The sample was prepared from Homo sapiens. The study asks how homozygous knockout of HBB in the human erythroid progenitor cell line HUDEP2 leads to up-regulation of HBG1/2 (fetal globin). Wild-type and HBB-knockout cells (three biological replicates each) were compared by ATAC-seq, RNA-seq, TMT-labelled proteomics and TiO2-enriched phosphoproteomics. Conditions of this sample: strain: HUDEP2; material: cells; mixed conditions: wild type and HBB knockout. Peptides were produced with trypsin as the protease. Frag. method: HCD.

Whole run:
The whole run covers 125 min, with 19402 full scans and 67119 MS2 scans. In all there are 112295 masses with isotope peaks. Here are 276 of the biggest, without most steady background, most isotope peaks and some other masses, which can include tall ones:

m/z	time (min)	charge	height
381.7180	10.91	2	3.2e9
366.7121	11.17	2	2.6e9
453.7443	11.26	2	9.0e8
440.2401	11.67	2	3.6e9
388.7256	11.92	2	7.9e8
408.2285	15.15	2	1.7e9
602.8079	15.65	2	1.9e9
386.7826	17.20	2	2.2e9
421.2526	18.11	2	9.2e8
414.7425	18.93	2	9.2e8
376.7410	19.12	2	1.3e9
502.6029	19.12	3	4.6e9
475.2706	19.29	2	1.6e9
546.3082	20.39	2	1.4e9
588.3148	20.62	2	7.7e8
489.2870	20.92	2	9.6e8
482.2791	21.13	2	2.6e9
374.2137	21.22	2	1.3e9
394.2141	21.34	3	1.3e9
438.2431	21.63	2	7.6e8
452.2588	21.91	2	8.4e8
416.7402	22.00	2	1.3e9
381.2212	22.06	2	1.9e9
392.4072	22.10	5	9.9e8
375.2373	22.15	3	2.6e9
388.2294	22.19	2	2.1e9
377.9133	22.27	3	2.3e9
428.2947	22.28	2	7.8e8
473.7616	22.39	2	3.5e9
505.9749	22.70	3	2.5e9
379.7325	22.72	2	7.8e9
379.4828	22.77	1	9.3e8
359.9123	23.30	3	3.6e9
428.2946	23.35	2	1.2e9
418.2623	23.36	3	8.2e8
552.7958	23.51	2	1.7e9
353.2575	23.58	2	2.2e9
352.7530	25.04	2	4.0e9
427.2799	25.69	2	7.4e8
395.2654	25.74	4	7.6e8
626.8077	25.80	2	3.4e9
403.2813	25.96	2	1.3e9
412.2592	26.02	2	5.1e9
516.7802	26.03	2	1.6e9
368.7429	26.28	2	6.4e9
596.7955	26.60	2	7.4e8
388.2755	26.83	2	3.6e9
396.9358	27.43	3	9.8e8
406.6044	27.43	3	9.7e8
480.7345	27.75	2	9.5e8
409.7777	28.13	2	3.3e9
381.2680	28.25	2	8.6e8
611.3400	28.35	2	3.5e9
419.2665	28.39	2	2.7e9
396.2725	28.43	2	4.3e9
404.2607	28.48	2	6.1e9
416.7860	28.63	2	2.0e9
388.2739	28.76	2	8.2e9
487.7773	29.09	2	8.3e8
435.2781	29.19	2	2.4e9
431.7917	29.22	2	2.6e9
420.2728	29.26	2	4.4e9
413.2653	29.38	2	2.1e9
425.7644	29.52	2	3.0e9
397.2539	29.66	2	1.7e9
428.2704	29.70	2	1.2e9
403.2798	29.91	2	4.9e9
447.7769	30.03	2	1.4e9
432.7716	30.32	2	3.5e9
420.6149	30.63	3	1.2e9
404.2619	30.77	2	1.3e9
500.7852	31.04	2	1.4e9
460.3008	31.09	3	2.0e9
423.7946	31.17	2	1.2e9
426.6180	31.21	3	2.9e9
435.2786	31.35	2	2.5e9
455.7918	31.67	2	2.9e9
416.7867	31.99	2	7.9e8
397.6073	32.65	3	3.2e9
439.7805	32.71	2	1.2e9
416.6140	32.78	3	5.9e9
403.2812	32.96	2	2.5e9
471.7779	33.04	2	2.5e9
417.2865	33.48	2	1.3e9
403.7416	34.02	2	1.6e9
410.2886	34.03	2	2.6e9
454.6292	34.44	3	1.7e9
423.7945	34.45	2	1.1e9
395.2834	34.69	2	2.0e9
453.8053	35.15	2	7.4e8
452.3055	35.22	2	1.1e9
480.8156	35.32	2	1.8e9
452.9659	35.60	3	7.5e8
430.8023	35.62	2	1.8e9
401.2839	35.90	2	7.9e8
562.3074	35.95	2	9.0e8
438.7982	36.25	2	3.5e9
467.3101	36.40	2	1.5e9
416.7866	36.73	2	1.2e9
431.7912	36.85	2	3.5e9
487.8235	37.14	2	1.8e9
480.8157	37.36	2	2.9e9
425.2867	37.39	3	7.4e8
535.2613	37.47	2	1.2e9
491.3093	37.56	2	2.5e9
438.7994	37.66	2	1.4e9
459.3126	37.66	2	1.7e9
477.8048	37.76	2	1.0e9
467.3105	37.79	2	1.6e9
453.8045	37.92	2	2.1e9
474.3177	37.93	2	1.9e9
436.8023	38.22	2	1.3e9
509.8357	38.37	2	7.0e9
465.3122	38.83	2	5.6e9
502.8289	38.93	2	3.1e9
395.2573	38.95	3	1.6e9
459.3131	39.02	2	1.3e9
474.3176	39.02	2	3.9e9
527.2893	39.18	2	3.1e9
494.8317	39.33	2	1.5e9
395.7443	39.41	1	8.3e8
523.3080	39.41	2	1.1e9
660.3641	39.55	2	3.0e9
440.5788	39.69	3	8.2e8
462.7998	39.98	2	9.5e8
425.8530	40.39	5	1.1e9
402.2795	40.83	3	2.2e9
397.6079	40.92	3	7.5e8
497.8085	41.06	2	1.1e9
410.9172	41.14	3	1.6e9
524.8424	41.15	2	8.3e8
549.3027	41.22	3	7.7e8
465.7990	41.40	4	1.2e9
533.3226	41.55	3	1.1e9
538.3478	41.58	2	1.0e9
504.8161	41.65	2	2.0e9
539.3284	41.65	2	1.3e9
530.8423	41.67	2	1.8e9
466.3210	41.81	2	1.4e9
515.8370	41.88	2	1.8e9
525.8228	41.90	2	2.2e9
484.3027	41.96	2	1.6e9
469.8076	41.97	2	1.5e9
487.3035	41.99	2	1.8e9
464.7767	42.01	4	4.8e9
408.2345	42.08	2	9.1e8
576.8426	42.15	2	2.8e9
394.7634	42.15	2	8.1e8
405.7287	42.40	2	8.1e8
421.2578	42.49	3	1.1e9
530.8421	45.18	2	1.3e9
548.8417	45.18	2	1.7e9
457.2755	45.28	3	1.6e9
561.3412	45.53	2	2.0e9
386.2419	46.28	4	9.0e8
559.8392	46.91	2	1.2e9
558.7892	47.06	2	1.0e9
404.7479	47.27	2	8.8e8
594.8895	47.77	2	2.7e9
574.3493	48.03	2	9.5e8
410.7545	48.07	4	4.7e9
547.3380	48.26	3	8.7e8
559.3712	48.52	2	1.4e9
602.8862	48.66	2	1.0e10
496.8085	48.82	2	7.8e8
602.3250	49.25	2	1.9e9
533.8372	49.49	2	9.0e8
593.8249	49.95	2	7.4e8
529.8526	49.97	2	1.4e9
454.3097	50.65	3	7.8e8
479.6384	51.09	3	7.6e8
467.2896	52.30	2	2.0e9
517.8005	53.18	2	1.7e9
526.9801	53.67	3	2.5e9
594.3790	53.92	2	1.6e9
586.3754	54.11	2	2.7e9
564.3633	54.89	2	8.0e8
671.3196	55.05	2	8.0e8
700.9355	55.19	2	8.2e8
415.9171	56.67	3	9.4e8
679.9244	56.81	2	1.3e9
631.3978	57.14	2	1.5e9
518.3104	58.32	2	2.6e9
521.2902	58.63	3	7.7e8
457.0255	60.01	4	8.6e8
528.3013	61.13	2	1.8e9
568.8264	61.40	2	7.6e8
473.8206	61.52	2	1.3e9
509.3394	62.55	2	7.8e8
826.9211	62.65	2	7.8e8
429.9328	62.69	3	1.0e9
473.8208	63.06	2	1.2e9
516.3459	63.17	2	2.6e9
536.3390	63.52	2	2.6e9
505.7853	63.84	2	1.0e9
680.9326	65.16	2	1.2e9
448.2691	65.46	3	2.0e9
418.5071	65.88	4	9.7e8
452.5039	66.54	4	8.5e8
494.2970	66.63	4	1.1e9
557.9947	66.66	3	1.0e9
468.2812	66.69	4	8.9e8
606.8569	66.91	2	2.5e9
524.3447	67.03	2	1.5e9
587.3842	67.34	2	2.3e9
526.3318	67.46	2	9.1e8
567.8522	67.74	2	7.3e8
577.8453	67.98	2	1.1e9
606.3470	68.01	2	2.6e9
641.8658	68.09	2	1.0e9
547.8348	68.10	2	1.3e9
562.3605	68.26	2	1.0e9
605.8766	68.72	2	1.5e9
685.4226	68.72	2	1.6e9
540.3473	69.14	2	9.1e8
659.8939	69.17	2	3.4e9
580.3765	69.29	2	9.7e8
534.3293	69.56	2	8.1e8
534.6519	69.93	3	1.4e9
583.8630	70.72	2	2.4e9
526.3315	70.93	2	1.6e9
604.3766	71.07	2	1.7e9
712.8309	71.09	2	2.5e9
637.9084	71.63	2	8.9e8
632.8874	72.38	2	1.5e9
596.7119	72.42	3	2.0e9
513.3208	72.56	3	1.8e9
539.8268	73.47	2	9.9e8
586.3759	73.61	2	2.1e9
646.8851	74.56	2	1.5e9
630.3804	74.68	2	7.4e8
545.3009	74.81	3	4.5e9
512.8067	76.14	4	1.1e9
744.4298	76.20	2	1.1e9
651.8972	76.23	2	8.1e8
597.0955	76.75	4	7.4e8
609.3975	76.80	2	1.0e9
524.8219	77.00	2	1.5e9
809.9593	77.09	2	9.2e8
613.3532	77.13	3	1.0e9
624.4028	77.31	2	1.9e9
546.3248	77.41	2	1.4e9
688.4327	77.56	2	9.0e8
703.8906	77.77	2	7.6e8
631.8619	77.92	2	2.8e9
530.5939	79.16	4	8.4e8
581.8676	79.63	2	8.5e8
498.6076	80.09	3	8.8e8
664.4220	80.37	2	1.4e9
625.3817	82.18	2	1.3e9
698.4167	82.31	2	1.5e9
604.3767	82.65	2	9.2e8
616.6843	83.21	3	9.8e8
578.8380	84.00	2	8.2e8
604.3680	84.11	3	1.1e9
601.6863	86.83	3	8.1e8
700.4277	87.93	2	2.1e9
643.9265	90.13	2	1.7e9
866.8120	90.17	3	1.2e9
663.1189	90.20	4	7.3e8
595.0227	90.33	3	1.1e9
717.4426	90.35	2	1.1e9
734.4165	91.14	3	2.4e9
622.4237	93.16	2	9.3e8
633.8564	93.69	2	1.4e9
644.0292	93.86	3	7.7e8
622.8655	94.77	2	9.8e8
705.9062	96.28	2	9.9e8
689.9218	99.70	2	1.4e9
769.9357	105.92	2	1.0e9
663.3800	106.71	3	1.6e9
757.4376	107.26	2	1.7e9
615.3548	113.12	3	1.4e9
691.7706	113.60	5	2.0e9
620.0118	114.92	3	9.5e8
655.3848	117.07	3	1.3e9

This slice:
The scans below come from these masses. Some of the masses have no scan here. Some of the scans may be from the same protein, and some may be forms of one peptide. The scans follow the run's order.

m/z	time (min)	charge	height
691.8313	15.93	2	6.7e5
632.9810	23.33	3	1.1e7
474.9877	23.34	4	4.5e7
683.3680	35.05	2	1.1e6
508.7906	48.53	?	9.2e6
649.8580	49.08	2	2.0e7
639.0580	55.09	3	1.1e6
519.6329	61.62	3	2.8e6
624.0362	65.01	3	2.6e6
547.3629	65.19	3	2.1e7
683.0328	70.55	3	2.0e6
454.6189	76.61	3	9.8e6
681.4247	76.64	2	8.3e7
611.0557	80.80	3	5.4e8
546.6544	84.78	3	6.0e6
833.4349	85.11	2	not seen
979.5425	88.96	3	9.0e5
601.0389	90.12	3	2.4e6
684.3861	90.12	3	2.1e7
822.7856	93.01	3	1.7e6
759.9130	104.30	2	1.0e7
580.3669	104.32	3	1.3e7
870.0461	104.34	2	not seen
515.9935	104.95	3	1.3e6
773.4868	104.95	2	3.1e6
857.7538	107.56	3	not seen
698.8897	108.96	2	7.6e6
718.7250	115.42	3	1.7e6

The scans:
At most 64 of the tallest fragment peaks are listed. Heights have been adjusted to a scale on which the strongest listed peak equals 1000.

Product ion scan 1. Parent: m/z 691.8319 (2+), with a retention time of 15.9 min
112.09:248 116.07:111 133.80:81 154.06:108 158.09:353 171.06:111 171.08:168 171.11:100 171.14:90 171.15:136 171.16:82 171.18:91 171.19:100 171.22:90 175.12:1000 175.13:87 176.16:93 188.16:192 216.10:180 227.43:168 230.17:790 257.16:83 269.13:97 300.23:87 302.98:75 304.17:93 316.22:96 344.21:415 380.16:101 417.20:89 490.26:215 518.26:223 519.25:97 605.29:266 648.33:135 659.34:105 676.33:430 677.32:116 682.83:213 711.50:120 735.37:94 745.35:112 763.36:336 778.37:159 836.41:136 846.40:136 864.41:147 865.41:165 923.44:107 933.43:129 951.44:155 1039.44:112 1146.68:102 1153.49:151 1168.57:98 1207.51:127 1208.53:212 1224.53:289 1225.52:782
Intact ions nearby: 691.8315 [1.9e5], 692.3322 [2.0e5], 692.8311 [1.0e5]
Peptide matches:
  [+229.1629]-NC[+71.0371]SASTSQER	90%
Fragment matches:
- 175.12: y1 +R
- 304.17: y2 +E
- 519.25: y4 +SQ
- 778.37: y7 +AST
- 865.41: y8 +S
- 1039.44: y9 +C[+71.0371]
- 344.21: b1 +[+229.1629]-N
- 518.26: b2 +C[+71.0371]
- 605.29: b3 +S
- 676.33: b4 +A
- 763.36: b5 +S
- 864.41: b6 +T
- 951.44: b7 +S
- 1208.53: b9 +QE
- 158.09: y1-NH3
- 745.35: b5-H2O
- 846.40: b6-H2O
- 933.43: b7-H2O
- 316.22: a1
- 490.26: a2
- 648.33: a4
- 735.37: a5
- 836.41: a6
- 682.83: parent-H2O^2
- 216.10: internal SQ
- 112.09: immonium R-NH3
- 230.17: cleaved tag

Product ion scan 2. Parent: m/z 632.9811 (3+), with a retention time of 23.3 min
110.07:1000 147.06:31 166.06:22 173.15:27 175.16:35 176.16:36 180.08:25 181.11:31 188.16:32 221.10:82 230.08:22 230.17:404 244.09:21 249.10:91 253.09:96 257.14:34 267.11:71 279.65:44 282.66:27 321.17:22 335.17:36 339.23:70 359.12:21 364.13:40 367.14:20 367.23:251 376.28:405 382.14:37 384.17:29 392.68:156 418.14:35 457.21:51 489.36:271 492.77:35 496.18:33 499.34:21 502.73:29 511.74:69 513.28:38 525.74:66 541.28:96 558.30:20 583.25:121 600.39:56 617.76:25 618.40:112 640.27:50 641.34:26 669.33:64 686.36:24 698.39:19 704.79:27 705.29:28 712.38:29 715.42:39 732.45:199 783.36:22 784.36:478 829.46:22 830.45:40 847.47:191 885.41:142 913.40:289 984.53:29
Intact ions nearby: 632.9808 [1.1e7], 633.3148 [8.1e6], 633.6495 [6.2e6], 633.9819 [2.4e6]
Peptide matches:
  [+229.1629]-HC[+71.0371]QDEHDNEIK[+229.1629]	90%
Fragment matches:
- 376.28: y1 +K[+229.1629]
- 489.36: y2 +I
- 618.40: y3 +E
- 732.45: y4 +N
- 847.47: y5 +D
- 984.53: y6 +H
- 492.77: y6^2
- 367.23: b1 +[+229.1629]-H
- 541.28: b2 +C[+71.0371]
- 669.33: b3 +Q
- 335.17: b3^2
- 784.36: b4 +D
- 392.68: b4^2
- 913.40: b5 +E
- 457.21: b5^2
- 525.74: b6^2 +H
- 583.25: b7^2 +D
- 640.27: b8^2 +N
- 704.79: b9^2 +E
- 600.39: y3-H2O
- 715.42: y4-NH3
- 829.46: y5-H2O
- 830.45: y5-NH3
- 384.17: b4-NH3^2
- 339.23: a1
- 513.28: a2
- 641.34: a3
- 885.41: a5
- 230.08: internal DN
- 244.09: internal QD
- 249.10: internal EH-H2O
- 253.09: internal HD
- 267.11: internal EH
- 359.12: internal DNE
- 364.13: internal DEH-H2O
- 367.14: internal HDN
- 382.14: internal DEH
- 418.14: internal C[+71.0371]QD
- 496.18: internal EHDN
- 110.07: immonium H
- 230.17: cleaved tag
- 705.29: b9^2 iso1

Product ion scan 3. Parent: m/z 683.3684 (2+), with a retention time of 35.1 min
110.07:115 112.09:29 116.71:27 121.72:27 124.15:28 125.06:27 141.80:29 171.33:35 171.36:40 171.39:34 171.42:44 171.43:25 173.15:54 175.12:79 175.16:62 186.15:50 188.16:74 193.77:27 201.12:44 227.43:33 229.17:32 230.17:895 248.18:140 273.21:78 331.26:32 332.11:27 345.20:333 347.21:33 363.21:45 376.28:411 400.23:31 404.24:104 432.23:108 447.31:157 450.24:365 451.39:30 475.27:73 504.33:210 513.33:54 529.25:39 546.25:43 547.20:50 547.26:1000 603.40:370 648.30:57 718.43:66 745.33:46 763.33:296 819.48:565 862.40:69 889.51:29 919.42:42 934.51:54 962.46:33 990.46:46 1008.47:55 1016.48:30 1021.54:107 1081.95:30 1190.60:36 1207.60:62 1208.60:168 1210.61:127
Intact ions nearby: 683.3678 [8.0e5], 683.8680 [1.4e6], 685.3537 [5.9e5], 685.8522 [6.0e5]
Peptide matches:
  [TMT6plex]-DSN[Deamidated]TDVGAK[TMT6plex]	99%
Fragment matches:
- 376.28: y1 +K[TMT6plex]
- 447.31: y2 +A
- 504.33: y3 +G
- 603.40: y4 +V
- 718.43: y5 +D
- 819.48: y6 +T
- 934.51: y7 +N[Deamidated]
- 1021.54: y8 +S
- 345.20: b1 +[TMT6plex]-D
- 432.23: b2 +S
- 547.26: b3 +N[Deamidated]
- 648.30: b4 +T
- 763.33: b5 +D
- 862.40: b6 +V
- 919.42: b7 +G
- 990.46: b8 +A
- 529.25: b3-H2O
- 745.33: b5-H2O
- 404.24: a2
- 962.46: a8
- 332.11: internal N[Deamidated]TD
- 230.17: cleaved tag

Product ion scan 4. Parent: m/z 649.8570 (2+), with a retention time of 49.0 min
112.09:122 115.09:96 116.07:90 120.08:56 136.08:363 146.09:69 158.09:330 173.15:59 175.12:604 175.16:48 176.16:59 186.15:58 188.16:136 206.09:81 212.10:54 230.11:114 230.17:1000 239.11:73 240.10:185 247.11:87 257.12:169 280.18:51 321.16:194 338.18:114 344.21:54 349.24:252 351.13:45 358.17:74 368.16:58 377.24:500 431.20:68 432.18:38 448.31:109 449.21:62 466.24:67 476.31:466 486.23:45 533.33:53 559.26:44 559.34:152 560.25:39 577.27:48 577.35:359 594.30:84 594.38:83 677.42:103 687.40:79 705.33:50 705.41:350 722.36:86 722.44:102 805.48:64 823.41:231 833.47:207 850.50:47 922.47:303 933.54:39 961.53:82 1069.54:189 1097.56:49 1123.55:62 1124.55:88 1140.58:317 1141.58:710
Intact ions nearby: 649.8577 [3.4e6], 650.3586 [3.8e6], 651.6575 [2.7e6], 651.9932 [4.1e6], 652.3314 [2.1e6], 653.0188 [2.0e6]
Peptide matches:
  [TMT6plex]-FVTQQQYR	99%
Fragment matches:
- 175.12: y1 +R
- 338.18: y2 +Y
- 466.24: y3 +Q
- 594.30: y4 +Q
- 722.36: y5 +Q
- 823.41: y6 +T
- 922.47: y7 +V
- 377.24: b1 +[TMT6plex]-F
- 476.31: b2 +V
- 577.35: b3 +T
- 705.41: b4 +Q
- 833.47: b5 +Q
- 961.53: b6 +Q
- 158.09: y1-NH3
- 321.16: y2-NH3
- 449.21: y3-NH3
- 577.27: y4-NH3
- 705.33: y5-NH3
- 559.34: b3-H2O
- 687.40: b4-H2O
- 349.24: a1
- 448.31: a2
- 677.42: a4
- 805.48: a5
- 933.54: a6
- 212.10: internal TQ-H2O
- 230.11: internal TQ
- 257.12: internal QQ
- 358.17: internal TQQ
- 486.23: internal TQQQ
- 112.09: immonium R-NH3
- 120.08: immonium F
- 136.08: immonium Y
- 230.17: cleaved tag

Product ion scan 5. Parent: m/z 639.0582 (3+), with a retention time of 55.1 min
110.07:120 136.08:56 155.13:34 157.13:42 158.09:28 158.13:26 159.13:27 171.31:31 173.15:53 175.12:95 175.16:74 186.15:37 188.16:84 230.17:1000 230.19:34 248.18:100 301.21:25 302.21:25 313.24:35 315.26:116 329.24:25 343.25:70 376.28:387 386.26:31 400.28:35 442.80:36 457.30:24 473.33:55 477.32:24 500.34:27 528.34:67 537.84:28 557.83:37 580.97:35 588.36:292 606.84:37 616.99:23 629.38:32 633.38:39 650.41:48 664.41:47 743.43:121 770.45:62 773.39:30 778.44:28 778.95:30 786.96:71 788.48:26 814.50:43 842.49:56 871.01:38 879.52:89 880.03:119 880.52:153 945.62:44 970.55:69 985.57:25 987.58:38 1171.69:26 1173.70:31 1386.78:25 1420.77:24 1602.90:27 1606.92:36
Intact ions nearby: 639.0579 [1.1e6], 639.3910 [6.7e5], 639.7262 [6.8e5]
Peptide matches:
  [TMT6plex]-IGQTNVQK[TMT6plex]PDK[TMT6plex]	99%
Fragment matches:
- 376.28: y1 +K[TMT6plex]
- 588.36: y3 +PD
- 945.62: y4 +K[TMT6plex]
- 786.96: y10^2
- 343.25: b1 +[TMT6plex]-I
- 400.28: b2 +G
- 528.34: b3 +Q
- 629.38: b4 +T
- 743.43: b5 +N
- 842.49: b6 +V
- 970.55: b7 +Q
- 664.41: b8^2 +K[TMT6plex]
- 770.45: b10^2 +PD
- 778.44: y10-NH3^2
- 315.26: a1
- 500.34: a3
- 814.50: a6
- 633.38: parent-NH3^3
- 230.17: cleaved tag
- 778.95: y10-NH3^2 iso1

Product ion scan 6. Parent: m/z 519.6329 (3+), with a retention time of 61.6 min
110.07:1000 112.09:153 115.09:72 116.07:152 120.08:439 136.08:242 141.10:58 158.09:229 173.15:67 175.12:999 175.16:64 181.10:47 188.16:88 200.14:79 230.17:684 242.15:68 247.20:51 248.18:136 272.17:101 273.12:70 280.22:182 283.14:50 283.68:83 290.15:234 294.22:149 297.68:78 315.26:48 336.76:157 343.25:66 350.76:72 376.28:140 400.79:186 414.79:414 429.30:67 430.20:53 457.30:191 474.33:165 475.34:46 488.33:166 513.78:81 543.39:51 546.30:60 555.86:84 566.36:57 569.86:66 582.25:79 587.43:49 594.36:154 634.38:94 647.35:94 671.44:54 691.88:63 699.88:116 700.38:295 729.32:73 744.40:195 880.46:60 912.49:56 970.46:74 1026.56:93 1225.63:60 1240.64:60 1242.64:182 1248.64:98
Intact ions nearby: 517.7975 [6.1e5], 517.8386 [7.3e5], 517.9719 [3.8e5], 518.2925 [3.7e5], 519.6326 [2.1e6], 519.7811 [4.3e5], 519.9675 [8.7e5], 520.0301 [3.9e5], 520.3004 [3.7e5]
Peptide matches:
  [TMT6plex]-K[TMT6plex]LQFYEDR	99%
Fragment matches:
- 175.12: y1 +R
- 290.15: y2 +D
- 582.25: y4 +YE
- 729.32: y5 +F
- 970.46: y7 +LQ
- 587.43: b1 +[TMT6plex]-K[TMT6plex]
- 294.22: b1^2
- 350.76: b2^2 +L
- 414.79: b3^2 +Q
- 488.33: b4^2 +F
- 569.86: b5^2 +Y
- 634.38: b6^2 +E
- 158.09: y1-NH3
- 273.12: y2-NH3
- 112.09: immonium R-NH3
- 120.08: immonium F
- 136.08: immonium Y
- 230.17: cleaved tag

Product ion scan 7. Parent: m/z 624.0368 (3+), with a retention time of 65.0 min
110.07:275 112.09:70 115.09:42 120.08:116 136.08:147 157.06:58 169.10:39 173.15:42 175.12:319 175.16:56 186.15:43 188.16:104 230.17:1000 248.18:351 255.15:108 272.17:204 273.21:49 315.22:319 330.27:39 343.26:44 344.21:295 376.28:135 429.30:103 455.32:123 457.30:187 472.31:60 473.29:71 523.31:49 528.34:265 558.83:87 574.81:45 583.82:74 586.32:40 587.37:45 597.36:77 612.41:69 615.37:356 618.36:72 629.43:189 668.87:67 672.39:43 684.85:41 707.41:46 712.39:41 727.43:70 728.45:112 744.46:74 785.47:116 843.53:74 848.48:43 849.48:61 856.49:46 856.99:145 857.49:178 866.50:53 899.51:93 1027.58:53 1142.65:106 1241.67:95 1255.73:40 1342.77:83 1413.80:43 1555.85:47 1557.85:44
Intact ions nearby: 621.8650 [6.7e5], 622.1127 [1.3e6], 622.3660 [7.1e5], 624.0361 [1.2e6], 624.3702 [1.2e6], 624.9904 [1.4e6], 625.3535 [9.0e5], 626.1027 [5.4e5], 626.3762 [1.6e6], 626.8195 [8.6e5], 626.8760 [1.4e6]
Peptide matches:
  [TMT6plex]-NLASLGNQVDK[TMT6plex]PR	99%
Fragment matches:
- 175.12: y1 +R
- 272.17: y2 +P
- 629.43: y3 +K[TMT6plex]
- 315.22: y3^2
- 744.46: y4 +D
- 843.53: y5 +V
- 1142.65: y8 +GNQ
- 1255.73: y9 +L
- 1342.77: y10 +S
- 1413.80: y11 +A
- 707.41: y11^2
- 344.21: b1 +[TMT6plex]-N
- 457.30: b2 +L
- 528.34: b3 +A
- 615.37: b4 +S
- 728.45: b5 +L
- 785.47: b6 +G
- 899.51: b7 +N
- 1027.58: b8 +Q
- 1241.67: b10 +VD
- 255.15: y2-NH3
- 612.41: y3-NH3
- 727.43: y4-NH3
- 597.36: b4-H2O
- 429.30: a2
- 587.37: a4
- 618.36: parent-NH3^3
- 455.32: internal K[TMT6plex]P
- 473.29: internal DK[TMT6plex]
- 112.09: immonium R-NH3
- 230.17: cleaved tag

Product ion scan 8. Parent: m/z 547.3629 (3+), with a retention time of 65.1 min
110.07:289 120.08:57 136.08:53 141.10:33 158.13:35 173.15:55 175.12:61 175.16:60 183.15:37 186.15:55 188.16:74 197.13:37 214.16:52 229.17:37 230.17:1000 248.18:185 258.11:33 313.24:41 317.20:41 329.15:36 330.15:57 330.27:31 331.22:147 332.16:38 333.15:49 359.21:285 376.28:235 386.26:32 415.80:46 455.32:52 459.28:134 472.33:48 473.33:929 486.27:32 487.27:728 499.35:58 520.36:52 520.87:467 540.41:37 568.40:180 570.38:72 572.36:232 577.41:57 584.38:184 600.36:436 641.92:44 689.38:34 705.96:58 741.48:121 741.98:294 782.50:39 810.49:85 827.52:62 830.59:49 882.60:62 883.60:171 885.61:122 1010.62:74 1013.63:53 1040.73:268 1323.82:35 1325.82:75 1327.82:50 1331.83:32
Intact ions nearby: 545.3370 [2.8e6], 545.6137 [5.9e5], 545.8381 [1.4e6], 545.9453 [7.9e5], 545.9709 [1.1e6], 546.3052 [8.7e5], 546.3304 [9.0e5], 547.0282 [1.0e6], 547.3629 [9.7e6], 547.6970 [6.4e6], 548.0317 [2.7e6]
Peptide matches:
  [TMT6plex]-EQIPLK[TMT6plex]PK[TMT6plex]	99%
Fragment matches:
- 376.28: y1 +K[TMT6plex]
- 473.33: y2 +P
- 830.59: y3 +K[TMT6plex]
- 415.80: y3^2
- 1040.73: y5 +PL
- 520.87: y5^2
- 577.41: y6^2 +I
- 359.21: b1 +[TMT6plex]-E
- 487.27: b2 +Q
- 600.36: b3 +I
- 810.49: b5 +PL
- 584.38: b6^2 +K[TMT6plex]
- 455.32: y2-H2O
- 331.22: a1
- 459.28: a2
- 572.36: a3
- 782.50: a5
- 568.40: internal PLK[TMT6plex]
- 230.17: cleaved tag

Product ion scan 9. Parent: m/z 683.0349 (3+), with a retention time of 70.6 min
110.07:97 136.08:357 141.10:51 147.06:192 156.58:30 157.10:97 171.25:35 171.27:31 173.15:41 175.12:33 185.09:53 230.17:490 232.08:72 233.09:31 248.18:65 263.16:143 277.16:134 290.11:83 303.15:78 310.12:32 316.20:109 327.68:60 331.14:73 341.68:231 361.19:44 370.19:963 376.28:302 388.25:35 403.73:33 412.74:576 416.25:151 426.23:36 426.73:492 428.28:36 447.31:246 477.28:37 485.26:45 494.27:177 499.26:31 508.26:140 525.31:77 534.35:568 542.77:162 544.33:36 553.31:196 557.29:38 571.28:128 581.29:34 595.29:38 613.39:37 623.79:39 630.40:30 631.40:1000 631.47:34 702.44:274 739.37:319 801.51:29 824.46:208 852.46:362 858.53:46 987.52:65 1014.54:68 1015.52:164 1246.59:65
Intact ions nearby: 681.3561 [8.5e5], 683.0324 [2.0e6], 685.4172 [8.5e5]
Peptide matches:
  [+229.1629]-WHEGLYC[+71.0371]GVAPSAK[+229.1629]	90%
Fragment matches:
- 376.28: y1 +K[+229.1629]
- 447.31: y2 +A
- 534.35: y3 +S
- 631.40: y4 +P
- 316.20: y4^2
- 702.44: y5 +A
- 801.51: y6 +V
- 858.53: y7 +G
- 416.25: b1 +[+229.1629]-W
- 553.31: b2 +H
- 277.16: b2^2
- 341.68: b3^2 +E
- 739.37: b4 +G
- 370.19: b4^2
- 852.46: b5 +L
- 426.73: b5^2
- 1015.52: b6 +Y
- 508.26: b6^2
- 595.29: b7^2 +C[+71.0371]
- 1246.59: b8 +G
- 623.79: b8^2
- 613.39: y4-H2O
- 361.19: b4-H2O^2
- 499.26: b6-H2O^2
- 388.25: a1
- 525.31: a2
- 824.46: a5
- 987.52: a6
- 157.10: internal GV
- 185.09: internal PS
- 232.08: internal C[+71.0371]G
- 331.14: internal C[+71.0371]GV
- 110.07: immonium H
- 136.08: immonium Y
- 230.17: cleaved tag

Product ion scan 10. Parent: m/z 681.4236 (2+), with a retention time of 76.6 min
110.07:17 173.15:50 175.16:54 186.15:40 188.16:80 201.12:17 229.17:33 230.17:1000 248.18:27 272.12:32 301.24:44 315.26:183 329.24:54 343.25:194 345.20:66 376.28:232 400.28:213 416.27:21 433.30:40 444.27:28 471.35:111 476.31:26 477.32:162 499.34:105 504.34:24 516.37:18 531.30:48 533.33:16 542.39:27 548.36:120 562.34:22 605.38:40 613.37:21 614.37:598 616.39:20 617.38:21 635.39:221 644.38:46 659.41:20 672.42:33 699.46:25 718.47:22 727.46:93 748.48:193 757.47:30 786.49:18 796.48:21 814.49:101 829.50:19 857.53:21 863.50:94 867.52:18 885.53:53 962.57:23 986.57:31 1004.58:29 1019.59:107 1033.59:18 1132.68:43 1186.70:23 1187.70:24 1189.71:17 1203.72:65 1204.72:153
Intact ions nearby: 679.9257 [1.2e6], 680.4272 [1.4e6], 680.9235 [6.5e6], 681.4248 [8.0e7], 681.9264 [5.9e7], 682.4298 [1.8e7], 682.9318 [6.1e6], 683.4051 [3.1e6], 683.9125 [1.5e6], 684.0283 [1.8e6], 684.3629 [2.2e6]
Peptide matches:
  [TMT6plex]-LGVDISATK[TMT6plex]	99%
Fragment matches:
- 376.28: y1 +K[TMT6plex]
- 477.32: y2 +T
- 548.36: y3 +A
- 635.39: y4 +S
- 748.48: y5 +I
- 863.50: y6 +D
- 962.57: y7 +V
- 1019.59: y8 +G
- 343.25: b1 +[TMT6plex]-L
- 400.28: b2 +G
- 499.34: b3 +V
- 614.37: b4 +D
- 727.46: b5 +I
- 814.49: b6 +S
- 885.53: b7 +A
- 986.57: b8 +T
- 617.38: y4-H2O
- 796.48: b6-H2O
- 867.52: b7-H2O
- 315.26: a1
- 471.35: a3
- 699.46: a5
- 786.49: a6
- 857.53: a7
- 672.42: parent-H2O^2
- 201.12: internal IS
- 272.12: internal GVD
- 230.17: cleaved tag
Further peaks fit a co-eluting peptide: [TMT6plex]-VFGPGIEGK[TMT6plex] (2+), giving y2 433.30, b2 476.31, b3 533.33, y3 562.34, y6 829.50, y8 1033.59

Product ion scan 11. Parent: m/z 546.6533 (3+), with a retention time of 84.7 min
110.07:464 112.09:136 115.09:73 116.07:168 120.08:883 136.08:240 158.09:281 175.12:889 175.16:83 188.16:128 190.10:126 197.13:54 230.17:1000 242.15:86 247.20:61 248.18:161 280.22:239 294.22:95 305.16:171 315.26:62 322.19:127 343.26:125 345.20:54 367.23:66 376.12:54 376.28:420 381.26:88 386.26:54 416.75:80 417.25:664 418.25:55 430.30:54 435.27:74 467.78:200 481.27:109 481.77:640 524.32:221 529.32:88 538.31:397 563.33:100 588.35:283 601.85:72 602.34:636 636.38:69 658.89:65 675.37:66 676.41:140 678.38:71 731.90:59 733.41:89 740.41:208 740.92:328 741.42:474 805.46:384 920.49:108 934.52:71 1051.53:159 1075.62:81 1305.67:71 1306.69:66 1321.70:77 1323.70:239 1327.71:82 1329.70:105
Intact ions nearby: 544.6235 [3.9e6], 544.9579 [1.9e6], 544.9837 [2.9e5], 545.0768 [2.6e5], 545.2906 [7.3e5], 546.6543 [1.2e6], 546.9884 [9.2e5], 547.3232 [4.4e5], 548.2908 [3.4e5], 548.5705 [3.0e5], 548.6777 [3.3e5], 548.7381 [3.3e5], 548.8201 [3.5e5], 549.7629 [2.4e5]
Peptide matches:
  [TMT6plex]-K[TMT6plex]MDELQLFR	99%
Fragment matches:
- 175.12: y1 +R
- 322.19: y2 +F
- 435.27: y3 +L
- 563.33: y4 +Q
- 676.41: y5 +L
- 805.46: y6 +E
- 920.49: y7 +D
- 1051.53: y8 +M
- 294.22: b1^2 +[TMT6plex]-K[TMT6plex]
- 417.25: b3^2 +MD
- 481.77: b4^2 +E
- 1075.62: b5 +L
- 538.31: b5^2
- 602.34: b6^2 +Q
- 658.89: b7^2 +L
- 158.09: y1-NH3
- 305.16: y2-NH3
- 418.25: y3-NH3
- 242.15: internal LQ
- 376.12: internal MDE
- 112.09: immonium R-NH3
- 120.08: immonium F
- 230.17: cleaved tag

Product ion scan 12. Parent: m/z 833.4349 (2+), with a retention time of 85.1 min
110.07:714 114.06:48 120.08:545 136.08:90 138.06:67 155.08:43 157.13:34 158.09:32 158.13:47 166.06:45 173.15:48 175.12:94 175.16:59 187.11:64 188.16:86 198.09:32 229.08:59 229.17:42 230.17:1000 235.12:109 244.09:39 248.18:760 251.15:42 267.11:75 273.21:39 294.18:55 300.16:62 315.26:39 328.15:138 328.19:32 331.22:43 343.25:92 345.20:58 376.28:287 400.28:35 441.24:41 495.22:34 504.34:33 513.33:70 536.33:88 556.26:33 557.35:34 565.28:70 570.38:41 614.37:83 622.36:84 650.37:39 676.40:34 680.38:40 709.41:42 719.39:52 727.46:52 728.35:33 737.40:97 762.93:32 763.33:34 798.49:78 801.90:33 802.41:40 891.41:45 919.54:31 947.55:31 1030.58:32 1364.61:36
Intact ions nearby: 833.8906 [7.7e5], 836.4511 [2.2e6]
Peptide matches:
  [TMT6plex]-YGDYYVWNK[TMT6plex]	90%
Fragment matches:
- 376.28: y1 +K[TMT6plex]
- 676.40: y3 +WN
- 565.28: b3 +[TMT6plex]-YGD
- 728.35: b4 +Y
- 891.41: b5 +Y
- 136.08: immonium Y
- 230.17: cleaved tag

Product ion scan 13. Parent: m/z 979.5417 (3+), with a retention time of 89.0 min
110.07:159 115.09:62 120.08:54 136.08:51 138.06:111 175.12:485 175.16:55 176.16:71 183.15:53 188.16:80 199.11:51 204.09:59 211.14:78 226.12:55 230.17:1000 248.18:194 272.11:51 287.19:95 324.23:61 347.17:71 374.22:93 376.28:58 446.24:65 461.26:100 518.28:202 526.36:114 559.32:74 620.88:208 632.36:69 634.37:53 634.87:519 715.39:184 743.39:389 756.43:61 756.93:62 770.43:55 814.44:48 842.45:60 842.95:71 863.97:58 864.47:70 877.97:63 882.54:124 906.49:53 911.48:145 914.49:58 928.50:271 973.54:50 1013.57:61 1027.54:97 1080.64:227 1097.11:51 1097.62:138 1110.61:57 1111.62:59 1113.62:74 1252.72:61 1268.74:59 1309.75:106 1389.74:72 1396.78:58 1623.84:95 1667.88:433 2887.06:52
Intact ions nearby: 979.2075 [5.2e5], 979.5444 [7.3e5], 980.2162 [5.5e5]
Peptide matches:
  [+229.1629]-GSSGPQPAK[+229.1629]PC[+71.0371]SGATPTPLLLVGDR at M+1	90%
Fragment matches:
- 175.12: y1 +R
- 347.17: y3 +GD
- 446.24: y4 +V
- 559.32: y5 +L
- 882.54: y8 +PLL
- 1080.64: y10 +PT
- 1252.72: y12 +AT
- 1309.75: y13 +G
- 1396.78: y14 +S
- 1667.88: y16 +PC[+71.0371]
- 1097.11: y19^2 +PAK[+229.1629]
- 287.19: b1 +[+229.1629]-G
- 374.22: b2 +S
- 461.26: b3 +S
- 518.28: b4 +G
- 743.39: b6 +PQ
- 911.48: b8 +PA
- 1268.74: b9 +K[+229.1629]
- 634.87: b9^2
- 770.43: b11^2 +PC[+71.0371]
- 842.45: b13^2 +SG
- 877.97: b14^2 +A
- 1027.54: b17^2 +TPT
- 715.39: a6
- 973.54: parent-NH3^3
- 183.15: internal PL-CO
- 199.11: internal TP
- 211.14: internal PL
- 226.12: internal PQ
- 272.11: internal PC[+71.0371]
- 324.23: internal PLL
- 526.36: internal PAK[+229.1629]
- 230.17: cleaved tag
- 842.95: b13^2 iso1

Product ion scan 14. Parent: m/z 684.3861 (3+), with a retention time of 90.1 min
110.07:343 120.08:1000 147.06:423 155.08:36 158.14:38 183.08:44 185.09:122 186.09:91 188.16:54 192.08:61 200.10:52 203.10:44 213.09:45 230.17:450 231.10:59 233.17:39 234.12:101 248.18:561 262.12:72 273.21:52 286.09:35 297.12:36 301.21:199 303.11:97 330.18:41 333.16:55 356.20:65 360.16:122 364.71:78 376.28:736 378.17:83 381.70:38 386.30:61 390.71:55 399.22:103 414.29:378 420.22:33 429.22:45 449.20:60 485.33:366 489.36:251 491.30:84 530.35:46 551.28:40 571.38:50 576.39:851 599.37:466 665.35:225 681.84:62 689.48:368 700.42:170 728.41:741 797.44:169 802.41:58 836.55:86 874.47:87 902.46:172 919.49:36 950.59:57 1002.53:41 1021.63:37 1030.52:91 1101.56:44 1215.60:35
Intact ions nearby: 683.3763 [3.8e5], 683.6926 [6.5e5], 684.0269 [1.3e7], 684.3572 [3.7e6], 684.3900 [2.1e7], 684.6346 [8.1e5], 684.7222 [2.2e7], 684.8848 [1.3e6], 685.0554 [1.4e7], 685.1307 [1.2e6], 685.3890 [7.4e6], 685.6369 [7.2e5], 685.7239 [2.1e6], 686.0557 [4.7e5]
Peptide matches:
  [+229.1629]-AIANEC[+71.0371]QANFISIK[+229.1629]	90%
Fragment matches:
- 376.28: y1 +K[+229.1629]
- 489.36: y2 +I
- 576.39: y3 +S
- 689.48: y4 +I
- 836.55: y5 +F
- 950.59: y6 +N
- 1021.63: y7 +A
- 301.21: b1 +[+229.1629]-A
- 414.29: b2 +I
- 485.33: b3 +A
- 599.37: b4 +N
- 728.41: b5 +E
- 902.46: b6 +C[+71.0371]
- 1030.52: b7 +Q
- 1101.56: b8 +A
- 1215.60: b9 +N
- 273.21: a1
- 386.30: a2
- 571.38: a4
- 700.42: a5
- 874.47: a6
- 1002.53: a7
- 186.09: internal AN
- 200.10: internal QA
- 234.12: internal NF-CO
- 262.12: internal NF
- 303.11: internal C[+71.0371]Q
- 333.16: internal ANF
- 120.08: immonium F
- 230.17: cleaved tag

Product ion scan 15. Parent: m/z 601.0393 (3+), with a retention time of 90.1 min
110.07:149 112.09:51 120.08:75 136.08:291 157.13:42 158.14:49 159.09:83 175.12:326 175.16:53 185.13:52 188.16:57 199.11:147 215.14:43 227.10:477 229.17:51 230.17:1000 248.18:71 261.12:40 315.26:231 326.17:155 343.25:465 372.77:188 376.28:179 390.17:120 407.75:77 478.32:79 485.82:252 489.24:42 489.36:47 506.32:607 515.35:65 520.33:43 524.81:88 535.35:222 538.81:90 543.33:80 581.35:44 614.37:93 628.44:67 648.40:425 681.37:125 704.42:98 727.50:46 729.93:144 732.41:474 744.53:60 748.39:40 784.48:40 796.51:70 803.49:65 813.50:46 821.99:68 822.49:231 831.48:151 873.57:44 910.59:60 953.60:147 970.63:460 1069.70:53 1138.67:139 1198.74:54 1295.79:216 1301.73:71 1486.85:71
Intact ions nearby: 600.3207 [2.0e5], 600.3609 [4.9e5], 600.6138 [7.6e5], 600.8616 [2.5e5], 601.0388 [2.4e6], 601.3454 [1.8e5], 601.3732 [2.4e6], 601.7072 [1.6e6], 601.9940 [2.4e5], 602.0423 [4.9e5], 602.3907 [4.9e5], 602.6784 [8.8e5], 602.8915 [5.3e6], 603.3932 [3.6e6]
Peptide matches:
  [TMT6plex]-LYPEVPEVLK[TMT6plex]R	99%
Fragment matches:
- 175.12: y1 +R
- 744.53: y4 +VLK[TMT6plex]
- 372.77: y4^2
- 873.57: y5 +E
- 970.63: y6 +P
- 485.82: y6^2
- 1069.70: y7 +V
- 535.35: y7^2
- 1198.74: y8 +E
- 1295.79: y9 +P
- 648.40: y9^2
- 729.93: y10^2 +Y
- 343.25: b1 +[TMT6plex]-L
- 506.32: b2 +Y
- 732.41: b4 +PE
- 831.48: b5 +V
- 515.35: y2-NH3
- 628.44: y3-NH3
- 727.50: y4-NH3
- 953.60: y6-NH3
- 315.26: a1
- 478.32: a2
- 704.42: a4
- 803.49: a5
- 199.11: internal PE-CO
- 227.10: internal PE
- 261.12: internal YP
- 326.17: internal PEV
- 390.17: internal YPE
- 489.24: internal YPEV
- 796.51: internal PEVLK[TMT6plex]
- 112.09: immonium R-NH3
- 136.08: immonium Y
- 230.17: cleaved tag

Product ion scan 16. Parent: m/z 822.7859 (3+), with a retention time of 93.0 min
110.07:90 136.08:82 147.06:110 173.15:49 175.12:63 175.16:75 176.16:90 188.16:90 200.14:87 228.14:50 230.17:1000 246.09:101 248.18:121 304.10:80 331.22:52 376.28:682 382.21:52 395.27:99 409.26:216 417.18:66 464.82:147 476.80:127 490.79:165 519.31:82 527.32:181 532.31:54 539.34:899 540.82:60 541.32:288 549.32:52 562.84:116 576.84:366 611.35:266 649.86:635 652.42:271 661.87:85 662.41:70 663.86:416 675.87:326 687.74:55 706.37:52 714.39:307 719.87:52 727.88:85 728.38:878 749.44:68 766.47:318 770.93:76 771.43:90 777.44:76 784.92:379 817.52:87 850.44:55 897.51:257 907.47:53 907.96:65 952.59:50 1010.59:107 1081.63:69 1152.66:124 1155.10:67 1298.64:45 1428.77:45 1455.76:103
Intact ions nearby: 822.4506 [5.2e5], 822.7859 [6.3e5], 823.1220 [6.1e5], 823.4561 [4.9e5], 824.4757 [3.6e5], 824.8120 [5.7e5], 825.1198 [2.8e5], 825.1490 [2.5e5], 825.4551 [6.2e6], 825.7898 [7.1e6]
Peptide matches:
  [+229.1629]-TK[+229.1629]EYTAC[+71.0371]ELMNIYK[+229.1629] at M+1	90%
Fragment matches:
- 376.28: y1 +K[+229.1629]
- 539.34: y2 +Y
- 652.42: y3 +I
- 766.47: y4 +N
- 897.51: y5 +M
- 1010.59: y6 +L
- 331.22: b1 +[+229.1629]-T
- 817.52: b3 +K[+229.1629]E
- 409.26: b3^2
- 490.79: b4^2 +Y
- 1081.63: b5 +T
- 541.32: b5^2
- 1152.66: b6 +A
- 576.84: b6^2
- 663.86: b7^2 +C[+71.0371]
- 1455.76: b8 +E
- 728.38: b8^2
- 784.92: b9^2 +L
- 850.44: b10^2 +M
- 907.47: b11^2 +N
- 749.44: y4-NH3
- 532.31: b5-H2O^2
- 719.87: b8-NH3^2
- 200.14: internal NI-CO
- 228.14: internal NI
- 246.09: internal AC[+71.0371]
- 304.10: internal C[+71.0371]E
- 417.18: internal C[+71.0371]EL
- 136.08: immonium Y
- 230.17: cleaved tag

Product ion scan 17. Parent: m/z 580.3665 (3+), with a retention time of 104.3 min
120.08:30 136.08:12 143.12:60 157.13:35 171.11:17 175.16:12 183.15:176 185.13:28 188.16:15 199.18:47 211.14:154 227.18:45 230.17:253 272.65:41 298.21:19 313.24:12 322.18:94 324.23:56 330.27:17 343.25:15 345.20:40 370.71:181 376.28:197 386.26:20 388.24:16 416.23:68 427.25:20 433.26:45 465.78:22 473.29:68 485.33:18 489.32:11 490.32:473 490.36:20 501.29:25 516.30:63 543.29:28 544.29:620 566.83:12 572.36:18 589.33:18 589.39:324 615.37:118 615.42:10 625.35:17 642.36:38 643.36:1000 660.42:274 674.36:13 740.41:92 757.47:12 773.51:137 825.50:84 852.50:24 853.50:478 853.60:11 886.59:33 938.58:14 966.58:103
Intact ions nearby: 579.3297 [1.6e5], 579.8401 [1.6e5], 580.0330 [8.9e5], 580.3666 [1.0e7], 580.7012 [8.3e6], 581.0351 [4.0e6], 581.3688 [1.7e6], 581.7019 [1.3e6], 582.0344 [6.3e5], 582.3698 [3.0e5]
Peptide matches:
  [TMT6plex]-DAQVPIILAVNK[TMT6plex]	99%
Fragment matches:
- 376.28: y1 +K[TMT6plex]
- 490.32: y2 +N
- 589.39: y3 +V
- 660.42: y4 +A
- 773.51: y5 +L
- 886.59: y6 +I
- 345.20: b1 +[TMT6plex]-D
- 416.23: b2 +A
- 544.29: b3 +Q
- 643.36: b4 +V
- 740.41: b5 +P
- 853.50: b6 +I
- 966.58: b7 +I
- 473.29: y2-NH3
- 572.36: y3-NH3
- 625.35: b4-H2O
- 388.24: a2
- 516.30: a3
- 615.37: a4
- 825.50: a6
- 143.12: internal AV-CO
- 157.13: internal LA-CO
- 171.11: internal AV
- 183.15: internal PI-CO
- 185.13: internal LA
- 199.18: internal II-CO
- 211.14: internal PI
- 227.18: internal II
- 298.21: internal ILA
- 324.23: internal PII
- 230.17: cleaved tag

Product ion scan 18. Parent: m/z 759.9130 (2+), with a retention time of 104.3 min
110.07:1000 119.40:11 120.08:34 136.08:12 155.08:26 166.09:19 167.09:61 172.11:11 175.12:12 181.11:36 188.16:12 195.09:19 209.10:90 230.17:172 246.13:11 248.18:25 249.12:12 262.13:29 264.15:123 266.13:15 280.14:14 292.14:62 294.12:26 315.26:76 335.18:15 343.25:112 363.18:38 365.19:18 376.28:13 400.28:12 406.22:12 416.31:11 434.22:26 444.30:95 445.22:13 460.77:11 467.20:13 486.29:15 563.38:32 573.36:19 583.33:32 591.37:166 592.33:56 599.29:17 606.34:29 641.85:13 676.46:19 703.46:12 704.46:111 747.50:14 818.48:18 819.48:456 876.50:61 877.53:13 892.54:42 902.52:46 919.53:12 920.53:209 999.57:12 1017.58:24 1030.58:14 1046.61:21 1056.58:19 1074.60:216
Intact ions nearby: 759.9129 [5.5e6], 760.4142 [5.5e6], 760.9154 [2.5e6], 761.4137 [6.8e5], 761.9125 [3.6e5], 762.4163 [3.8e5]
Peptide matches:
  [TMT6plex]-ITFLDTPGHAAF	99%
Fragment matches:
- 166.09: y1 +F
- 445.22: y4 +HAA
- 599.29: y6 +PG
- 343.25: b1 +[TMT6plex]-I
- 444.30: b2 +T
- 591.37: b3 +F
- 704.46: b4 +L
- 819.48: b5 +D
- 920.53: b6 +T
- 1017.58: b7 +P
- 1074.60: b8 +G
- 606.34: b9^2 +H
- 641.85: b10^2 +A
- 573.36: b3-H2O
- 902.52: b6-H2O
- 999.57: b7-H2O
- 315.26: a1
- 416.31: a2
- 563.38: a3
- 676.46: a4
- 892.54: a6
- 1046.61: a8
- 155.08: internal PG
- 167.09: internal GH-CO
- 181.11: internal HA-CO
- 195.09: internal GH
- 209.10: internal HA
- 249.12: internal TF
- 266.13: internal GHA
- 280.14: internal HAA
- 292.14: internal PGH
- 363.18: internal PGHA
- 434.22: internal PGHAA
- 110.07: immonium H
- 120.08: immonium F
- 230.17: cleaved tag

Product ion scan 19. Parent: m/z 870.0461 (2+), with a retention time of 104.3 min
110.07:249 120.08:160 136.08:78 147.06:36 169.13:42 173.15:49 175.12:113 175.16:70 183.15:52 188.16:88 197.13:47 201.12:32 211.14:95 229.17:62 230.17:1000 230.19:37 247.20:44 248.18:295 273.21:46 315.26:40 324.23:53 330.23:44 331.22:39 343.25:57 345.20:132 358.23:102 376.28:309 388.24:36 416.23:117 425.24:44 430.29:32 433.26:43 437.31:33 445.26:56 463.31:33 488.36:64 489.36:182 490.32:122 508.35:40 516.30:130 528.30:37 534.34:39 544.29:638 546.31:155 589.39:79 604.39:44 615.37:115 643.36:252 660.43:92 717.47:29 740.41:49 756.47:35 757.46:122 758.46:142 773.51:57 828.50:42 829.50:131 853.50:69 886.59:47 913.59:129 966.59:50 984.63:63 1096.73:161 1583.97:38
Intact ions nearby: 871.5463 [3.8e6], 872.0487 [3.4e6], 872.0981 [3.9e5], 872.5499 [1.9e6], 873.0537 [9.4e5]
The same neutral mass as scan 17, at another charge and at about the same time. The peaks in common include that scan's b6, b7, y1, y2, y3, y4, y5 and y6.
Peptide matches:
  [TMT6plex]-DAQVPIILAVNK[TMT6plex]	99%
Fragment matches:
- 376.28: y1 +K[TMT6plex]
- 490.32: y2 +N
- 589.39: y3 +V
- 660.43: y4 +A
- 773.51: y5 +L
- 886.59: y6 +I
- 1096.73: y8 +PI
- 345.20: b1 +[TMT6plex]-D
- 416.23: b2 +A
- 544.29: b3 +Q
- 643.36: b4 +V
- 740.41: b5 +P
- 853.50: b6 +I
- 966.59: b7 +I
- 388.24: a2
- 516.30: a3
- 615.37: a4
- 324.23: internal PII
- 437.31: internal PIIL
- 508.35: internal PIILA
- 230.17: cleaved tag

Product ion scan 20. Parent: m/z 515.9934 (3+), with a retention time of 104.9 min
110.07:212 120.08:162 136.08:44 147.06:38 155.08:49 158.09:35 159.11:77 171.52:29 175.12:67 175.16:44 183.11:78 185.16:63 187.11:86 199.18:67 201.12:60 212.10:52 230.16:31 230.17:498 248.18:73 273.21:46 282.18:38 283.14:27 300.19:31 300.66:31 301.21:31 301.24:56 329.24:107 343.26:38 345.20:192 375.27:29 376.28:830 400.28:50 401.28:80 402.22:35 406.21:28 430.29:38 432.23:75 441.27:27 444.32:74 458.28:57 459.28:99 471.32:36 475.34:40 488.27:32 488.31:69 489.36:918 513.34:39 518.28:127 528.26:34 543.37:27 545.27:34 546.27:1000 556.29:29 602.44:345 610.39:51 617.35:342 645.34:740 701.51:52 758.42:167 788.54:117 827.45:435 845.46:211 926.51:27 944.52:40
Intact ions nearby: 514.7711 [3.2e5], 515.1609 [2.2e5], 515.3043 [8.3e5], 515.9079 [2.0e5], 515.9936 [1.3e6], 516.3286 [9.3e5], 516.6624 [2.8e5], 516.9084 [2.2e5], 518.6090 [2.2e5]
Peptide matches:
  [TMT6plex]-DSNVLSVIIK[TMT6plex]	99%
Fragment matches:
- 376.28: y1 +K[TMT6plex]
- 489.36: y2 +I
- 602.44: y3 +I
- 701.51: y4 +V
- 788.54: y5 +S
- 345.20: b1 +[TMT6plex]-D
- 432.23: b2 +S
- 546.27: b3 +N
- 645.34: b4 +V
- 758.42: b5 +L
- 845.46: b6 +S
- 944.52: b7 +V
- 528.26: b3-H2O
- 827.45: b6-H2O
- 926.51: b7-H2O
- 518.28: a3
- 617.35: a4
- 159.11: internal SV-CO
- 183.11: internal LS-H2O
- 187.11: internal SV
- 201.12: internal LS
- 282.18: internal VLS-H2O
- 300.19: internal VLS
- 230.17: cleaved tag

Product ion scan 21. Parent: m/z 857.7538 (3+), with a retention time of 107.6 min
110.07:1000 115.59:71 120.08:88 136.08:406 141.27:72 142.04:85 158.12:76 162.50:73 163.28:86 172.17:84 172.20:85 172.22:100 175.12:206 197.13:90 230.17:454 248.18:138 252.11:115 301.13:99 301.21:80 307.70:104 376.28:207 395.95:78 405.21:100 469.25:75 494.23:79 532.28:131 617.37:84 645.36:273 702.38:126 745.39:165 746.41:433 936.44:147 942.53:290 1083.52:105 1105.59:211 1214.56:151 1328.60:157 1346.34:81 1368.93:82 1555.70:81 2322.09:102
Peptide matches:
  [+229.1629]-AC[+71.0371]GITPVYHNMFALMSETER at M+1	90%
Fragment matches:
- 175.12: y1 +R
- 405.21: y3 +TE
- 936.44: y8
- 1083.52: y9 +F
- 1214.56: y10 +M
- 1328.60: y11 +N
- 301.21: b1 +[+229.1629]-A
- 532.28: b3 +C[+71.0371]G
- 645.36: b4 +I
- 746.41: b5 +T
- 942.53: b7 +PV
- 1105.59: b8 +Y
- 617.37: a4
- 197.13: internal PV
- 252.11: internal HN
- 301.13: internal YH
- 110.07: immonium H
- 120.08: immonium F
- 136.08: immonium Y
- 230.17: cleaved tag

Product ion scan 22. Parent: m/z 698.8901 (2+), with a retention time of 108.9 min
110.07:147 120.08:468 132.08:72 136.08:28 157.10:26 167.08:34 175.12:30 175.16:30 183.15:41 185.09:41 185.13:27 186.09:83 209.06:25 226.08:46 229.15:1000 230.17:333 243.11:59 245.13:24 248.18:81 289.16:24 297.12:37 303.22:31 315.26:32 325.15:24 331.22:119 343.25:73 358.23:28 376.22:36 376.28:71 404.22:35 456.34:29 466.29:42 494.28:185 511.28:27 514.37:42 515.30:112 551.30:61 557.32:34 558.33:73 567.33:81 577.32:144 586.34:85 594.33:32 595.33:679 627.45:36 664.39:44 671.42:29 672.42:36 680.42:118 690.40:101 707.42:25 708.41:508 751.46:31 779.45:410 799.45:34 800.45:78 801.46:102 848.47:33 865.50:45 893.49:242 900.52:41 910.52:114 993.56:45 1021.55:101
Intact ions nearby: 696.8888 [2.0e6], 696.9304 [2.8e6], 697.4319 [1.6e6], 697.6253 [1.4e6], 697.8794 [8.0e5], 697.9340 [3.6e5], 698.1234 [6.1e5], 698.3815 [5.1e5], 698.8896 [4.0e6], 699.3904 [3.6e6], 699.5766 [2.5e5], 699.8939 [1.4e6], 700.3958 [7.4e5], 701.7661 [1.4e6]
Peptide matches:
  [TMT6plex]-TYTIANQFPL	99%
Fragment matches:
- 229.15: y2 +PL
- 376.22: y3 +F
- 331.22: b1 +[TMT6plex]-T
- 494.28: b2 +Y
- 595.33: b3 +T
- 708.41: b4 +I
- 779.45: b5 +A
- 893.49: b6 +N
- 1021.55: b7 +Q
- 577.32: b3-H2O
- 690.40: b4-H2O
- 303.22: a1
- 466.29: a2
- 567.33: a3
- 680.42: a4
- 751.46: a5
- 865.50: a6
- 993.56: a7
- 185.13: internal IA
- 186.09: internal AN
- 243.11: internal NQ
- 245.13: internal FP
- 120.08: immonium F
- 136.08: immonium Y
- 230.17: cleaved tag

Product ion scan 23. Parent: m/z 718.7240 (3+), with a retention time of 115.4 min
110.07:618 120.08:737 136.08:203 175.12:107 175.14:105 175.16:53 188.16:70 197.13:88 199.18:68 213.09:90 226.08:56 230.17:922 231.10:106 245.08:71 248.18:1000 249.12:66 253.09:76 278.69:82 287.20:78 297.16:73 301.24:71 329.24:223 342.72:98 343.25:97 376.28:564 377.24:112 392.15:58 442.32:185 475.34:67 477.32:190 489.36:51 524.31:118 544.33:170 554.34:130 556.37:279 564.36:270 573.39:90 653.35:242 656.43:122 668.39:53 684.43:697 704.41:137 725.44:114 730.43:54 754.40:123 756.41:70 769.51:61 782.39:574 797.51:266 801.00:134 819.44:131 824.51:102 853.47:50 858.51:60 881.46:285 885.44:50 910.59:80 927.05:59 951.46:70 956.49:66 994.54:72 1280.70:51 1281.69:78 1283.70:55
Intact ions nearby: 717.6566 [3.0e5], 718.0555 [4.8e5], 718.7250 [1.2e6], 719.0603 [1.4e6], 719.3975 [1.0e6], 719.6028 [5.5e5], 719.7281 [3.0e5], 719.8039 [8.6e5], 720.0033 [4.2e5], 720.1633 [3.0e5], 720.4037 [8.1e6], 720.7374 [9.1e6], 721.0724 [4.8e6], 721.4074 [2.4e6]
Peptide matches:
  [TMT6plex]-VINQILTEM[Oxidation]DGMSTK[TMT6plex]	50%
  [TMT6plex]-VINQILTEMDGM[Oxidation]STK[TMT6plex]	45%
Positional isomers that this scan does not fully resolve.
Fragment matches, taking the likeliest candidate:
- 376.28: y1 +K[TMT6plex]
- 477.32: y2 +T
- 564.36: y3 +S
- 329.24: b1 +[TMT6plex]-V
- 442.32: b2 +I
- 556.37: b3 +N
- 684.43: b4 +Q
- 797.51: b5 +I
- 910.59: b6 +L
- 301.24: a1
- 656.43: a4
- 769.51: a5
- 230.17: cleaved tag

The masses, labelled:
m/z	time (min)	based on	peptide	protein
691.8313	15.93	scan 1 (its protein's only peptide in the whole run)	[+229.1629]-NC[+71.0371]SASTSQER	ARL6IP4 (or a close relative) (rests on one peptide)
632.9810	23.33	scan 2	[+229.1629]-HC[+71.0371]QDEHDNEIK[+229.1629]	ZNF451
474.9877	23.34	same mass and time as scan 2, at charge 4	[+229.1629]-HC[+71.0371]QDEHDNEIK[+229.1629]	ZNF451
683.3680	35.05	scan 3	[TMT6plex]-DSN[Deamidated]TDVGAK[TMT6plex]	FARSB
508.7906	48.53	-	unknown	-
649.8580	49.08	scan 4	[TMT6plex]-FVTQQQYR	ZNF451
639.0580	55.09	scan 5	[TMT6plex]-IGQTNVQK[TMT6plex]PDK[TMT6plex]	OSBPL6
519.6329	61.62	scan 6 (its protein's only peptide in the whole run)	[TMT6plex]-K[TMT6plex]LQFYEDR	JAK2 (or a close relative) (rests on one peptide)
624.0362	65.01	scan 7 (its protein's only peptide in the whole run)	[TMT6plex]-NLASLGNQVDK[TMT6plex]PR	ZNF557 (rests on one peptide)
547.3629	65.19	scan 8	[TMT6plex]-EQIPLK[TMT6plex]PK[TMT6plex]	MTIF2
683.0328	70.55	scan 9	[+229.1629]-WHEGLYC[+71.0371]GVAPSAK[+229.1629]	OSBPL6
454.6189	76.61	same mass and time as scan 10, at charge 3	[TMT6plex]-LGVDISATK[TMT6plex]	FARSB
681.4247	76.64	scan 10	[TMT6plex]-LGVDISATK[TMT6plex]	FARSB
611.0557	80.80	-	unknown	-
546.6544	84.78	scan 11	[TMT6plex]-K[TMT6plex]MDELQLFR	VCP
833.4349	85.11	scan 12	[TMT6plex]-YGDYYVWNK[TMT6plex]	OSBPL6
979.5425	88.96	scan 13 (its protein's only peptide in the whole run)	[+229.1629]-GSSGPQPAK[+229.1629]PC[+71.0371]SGATPTPLLLVGDR at M+1	MICALL1 (rests on one peptide)
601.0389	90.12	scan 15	[TMT6plex]-LYPEVPEVLK[TMT6plex]R	MDP1
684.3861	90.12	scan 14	[+229.1629]-AIANEC[+71.0371]QANFISIK[+229.1629]	VCP
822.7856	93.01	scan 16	[+229.1629]-TK[+229.1629]EYTAC[+71.0371]ELMNIYK[+229.1629] at M+1	FARSB
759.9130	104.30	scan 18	[TMT6plex]-ITFLDTPGHAAF	MTIF2
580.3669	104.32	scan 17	[TMT6plex]-DAQVPIILAVNK[TMT6plex]	MTIF2
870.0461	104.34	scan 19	[TMT6plex]-DAQVPIILAVNK[TMT6plex]	MTIF2
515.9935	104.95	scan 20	[TMT6plex]-DSNVLSVIIK[TMT6plex]	MTIF2
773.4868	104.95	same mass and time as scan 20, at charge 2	[TMT6plex]-DSNVLSVIIK[TMT6plex]	MTIF2
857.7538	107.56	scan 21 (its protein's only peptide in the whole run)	[+229.1629]-AC[+71.0371]GITPVYHNMFALMSETER at M+1	JAK2 (rests on one peptide)
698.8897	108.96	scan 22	[TMT6plex]-TYTIANQFPL	FARSB
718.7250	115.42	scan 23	[TMT6plex]-VINQILTEM[Oxidation]DGMSTK[TMT6plex] (site uncertain)	VCP

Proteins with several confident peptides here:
- Scans 2 and 4: 2 peptides of E3 SUMO-protein ligase ZNF451 (ZNF451, Q9Y4E5). These scans cover residues 221-228 and 654-664 of its 1061 residues.
- Scans 3, 10, 16 and 22: 4 peptides of Phenylalanine--tRNA ligase beta subunit (FARSB, Q9NSD9). These scans cover residues 189-202, 384-393, 427-435 and 484-492 of its 589 residues.
- Scans 5, 9 and 12: 3 peptides of Oxysterol-binding protein-related protein 6 (OSBPL6, Q9BZF3). These scans cover residues 78-88, 720-728 and 797-810 of its 934 residues.
- Scans 6 and 21: 2 peptides of Tyrosine-protein kinase JAK2 (JAK2, O60674). These scans cover residues 74-93 and 762-769 of its 1132 residues. 1 of the peptides could also come from a close relative.
- Scans 8, 17, 18, 19 and 20: 4 peptides of Translation initiation factor IF-2, mitochondrial (MTIF2, P46199). These scans cover residues 230-241, 278-289, 499-506 and 512-521 of its 727 residues.
- Scans 11, 14 and 23: 3 peptides of Transitional endoplasmic reticulum ATPase (VCP, P55072). These scans cover residues 45-53, 530-543 and 600-614 of its 806 residues.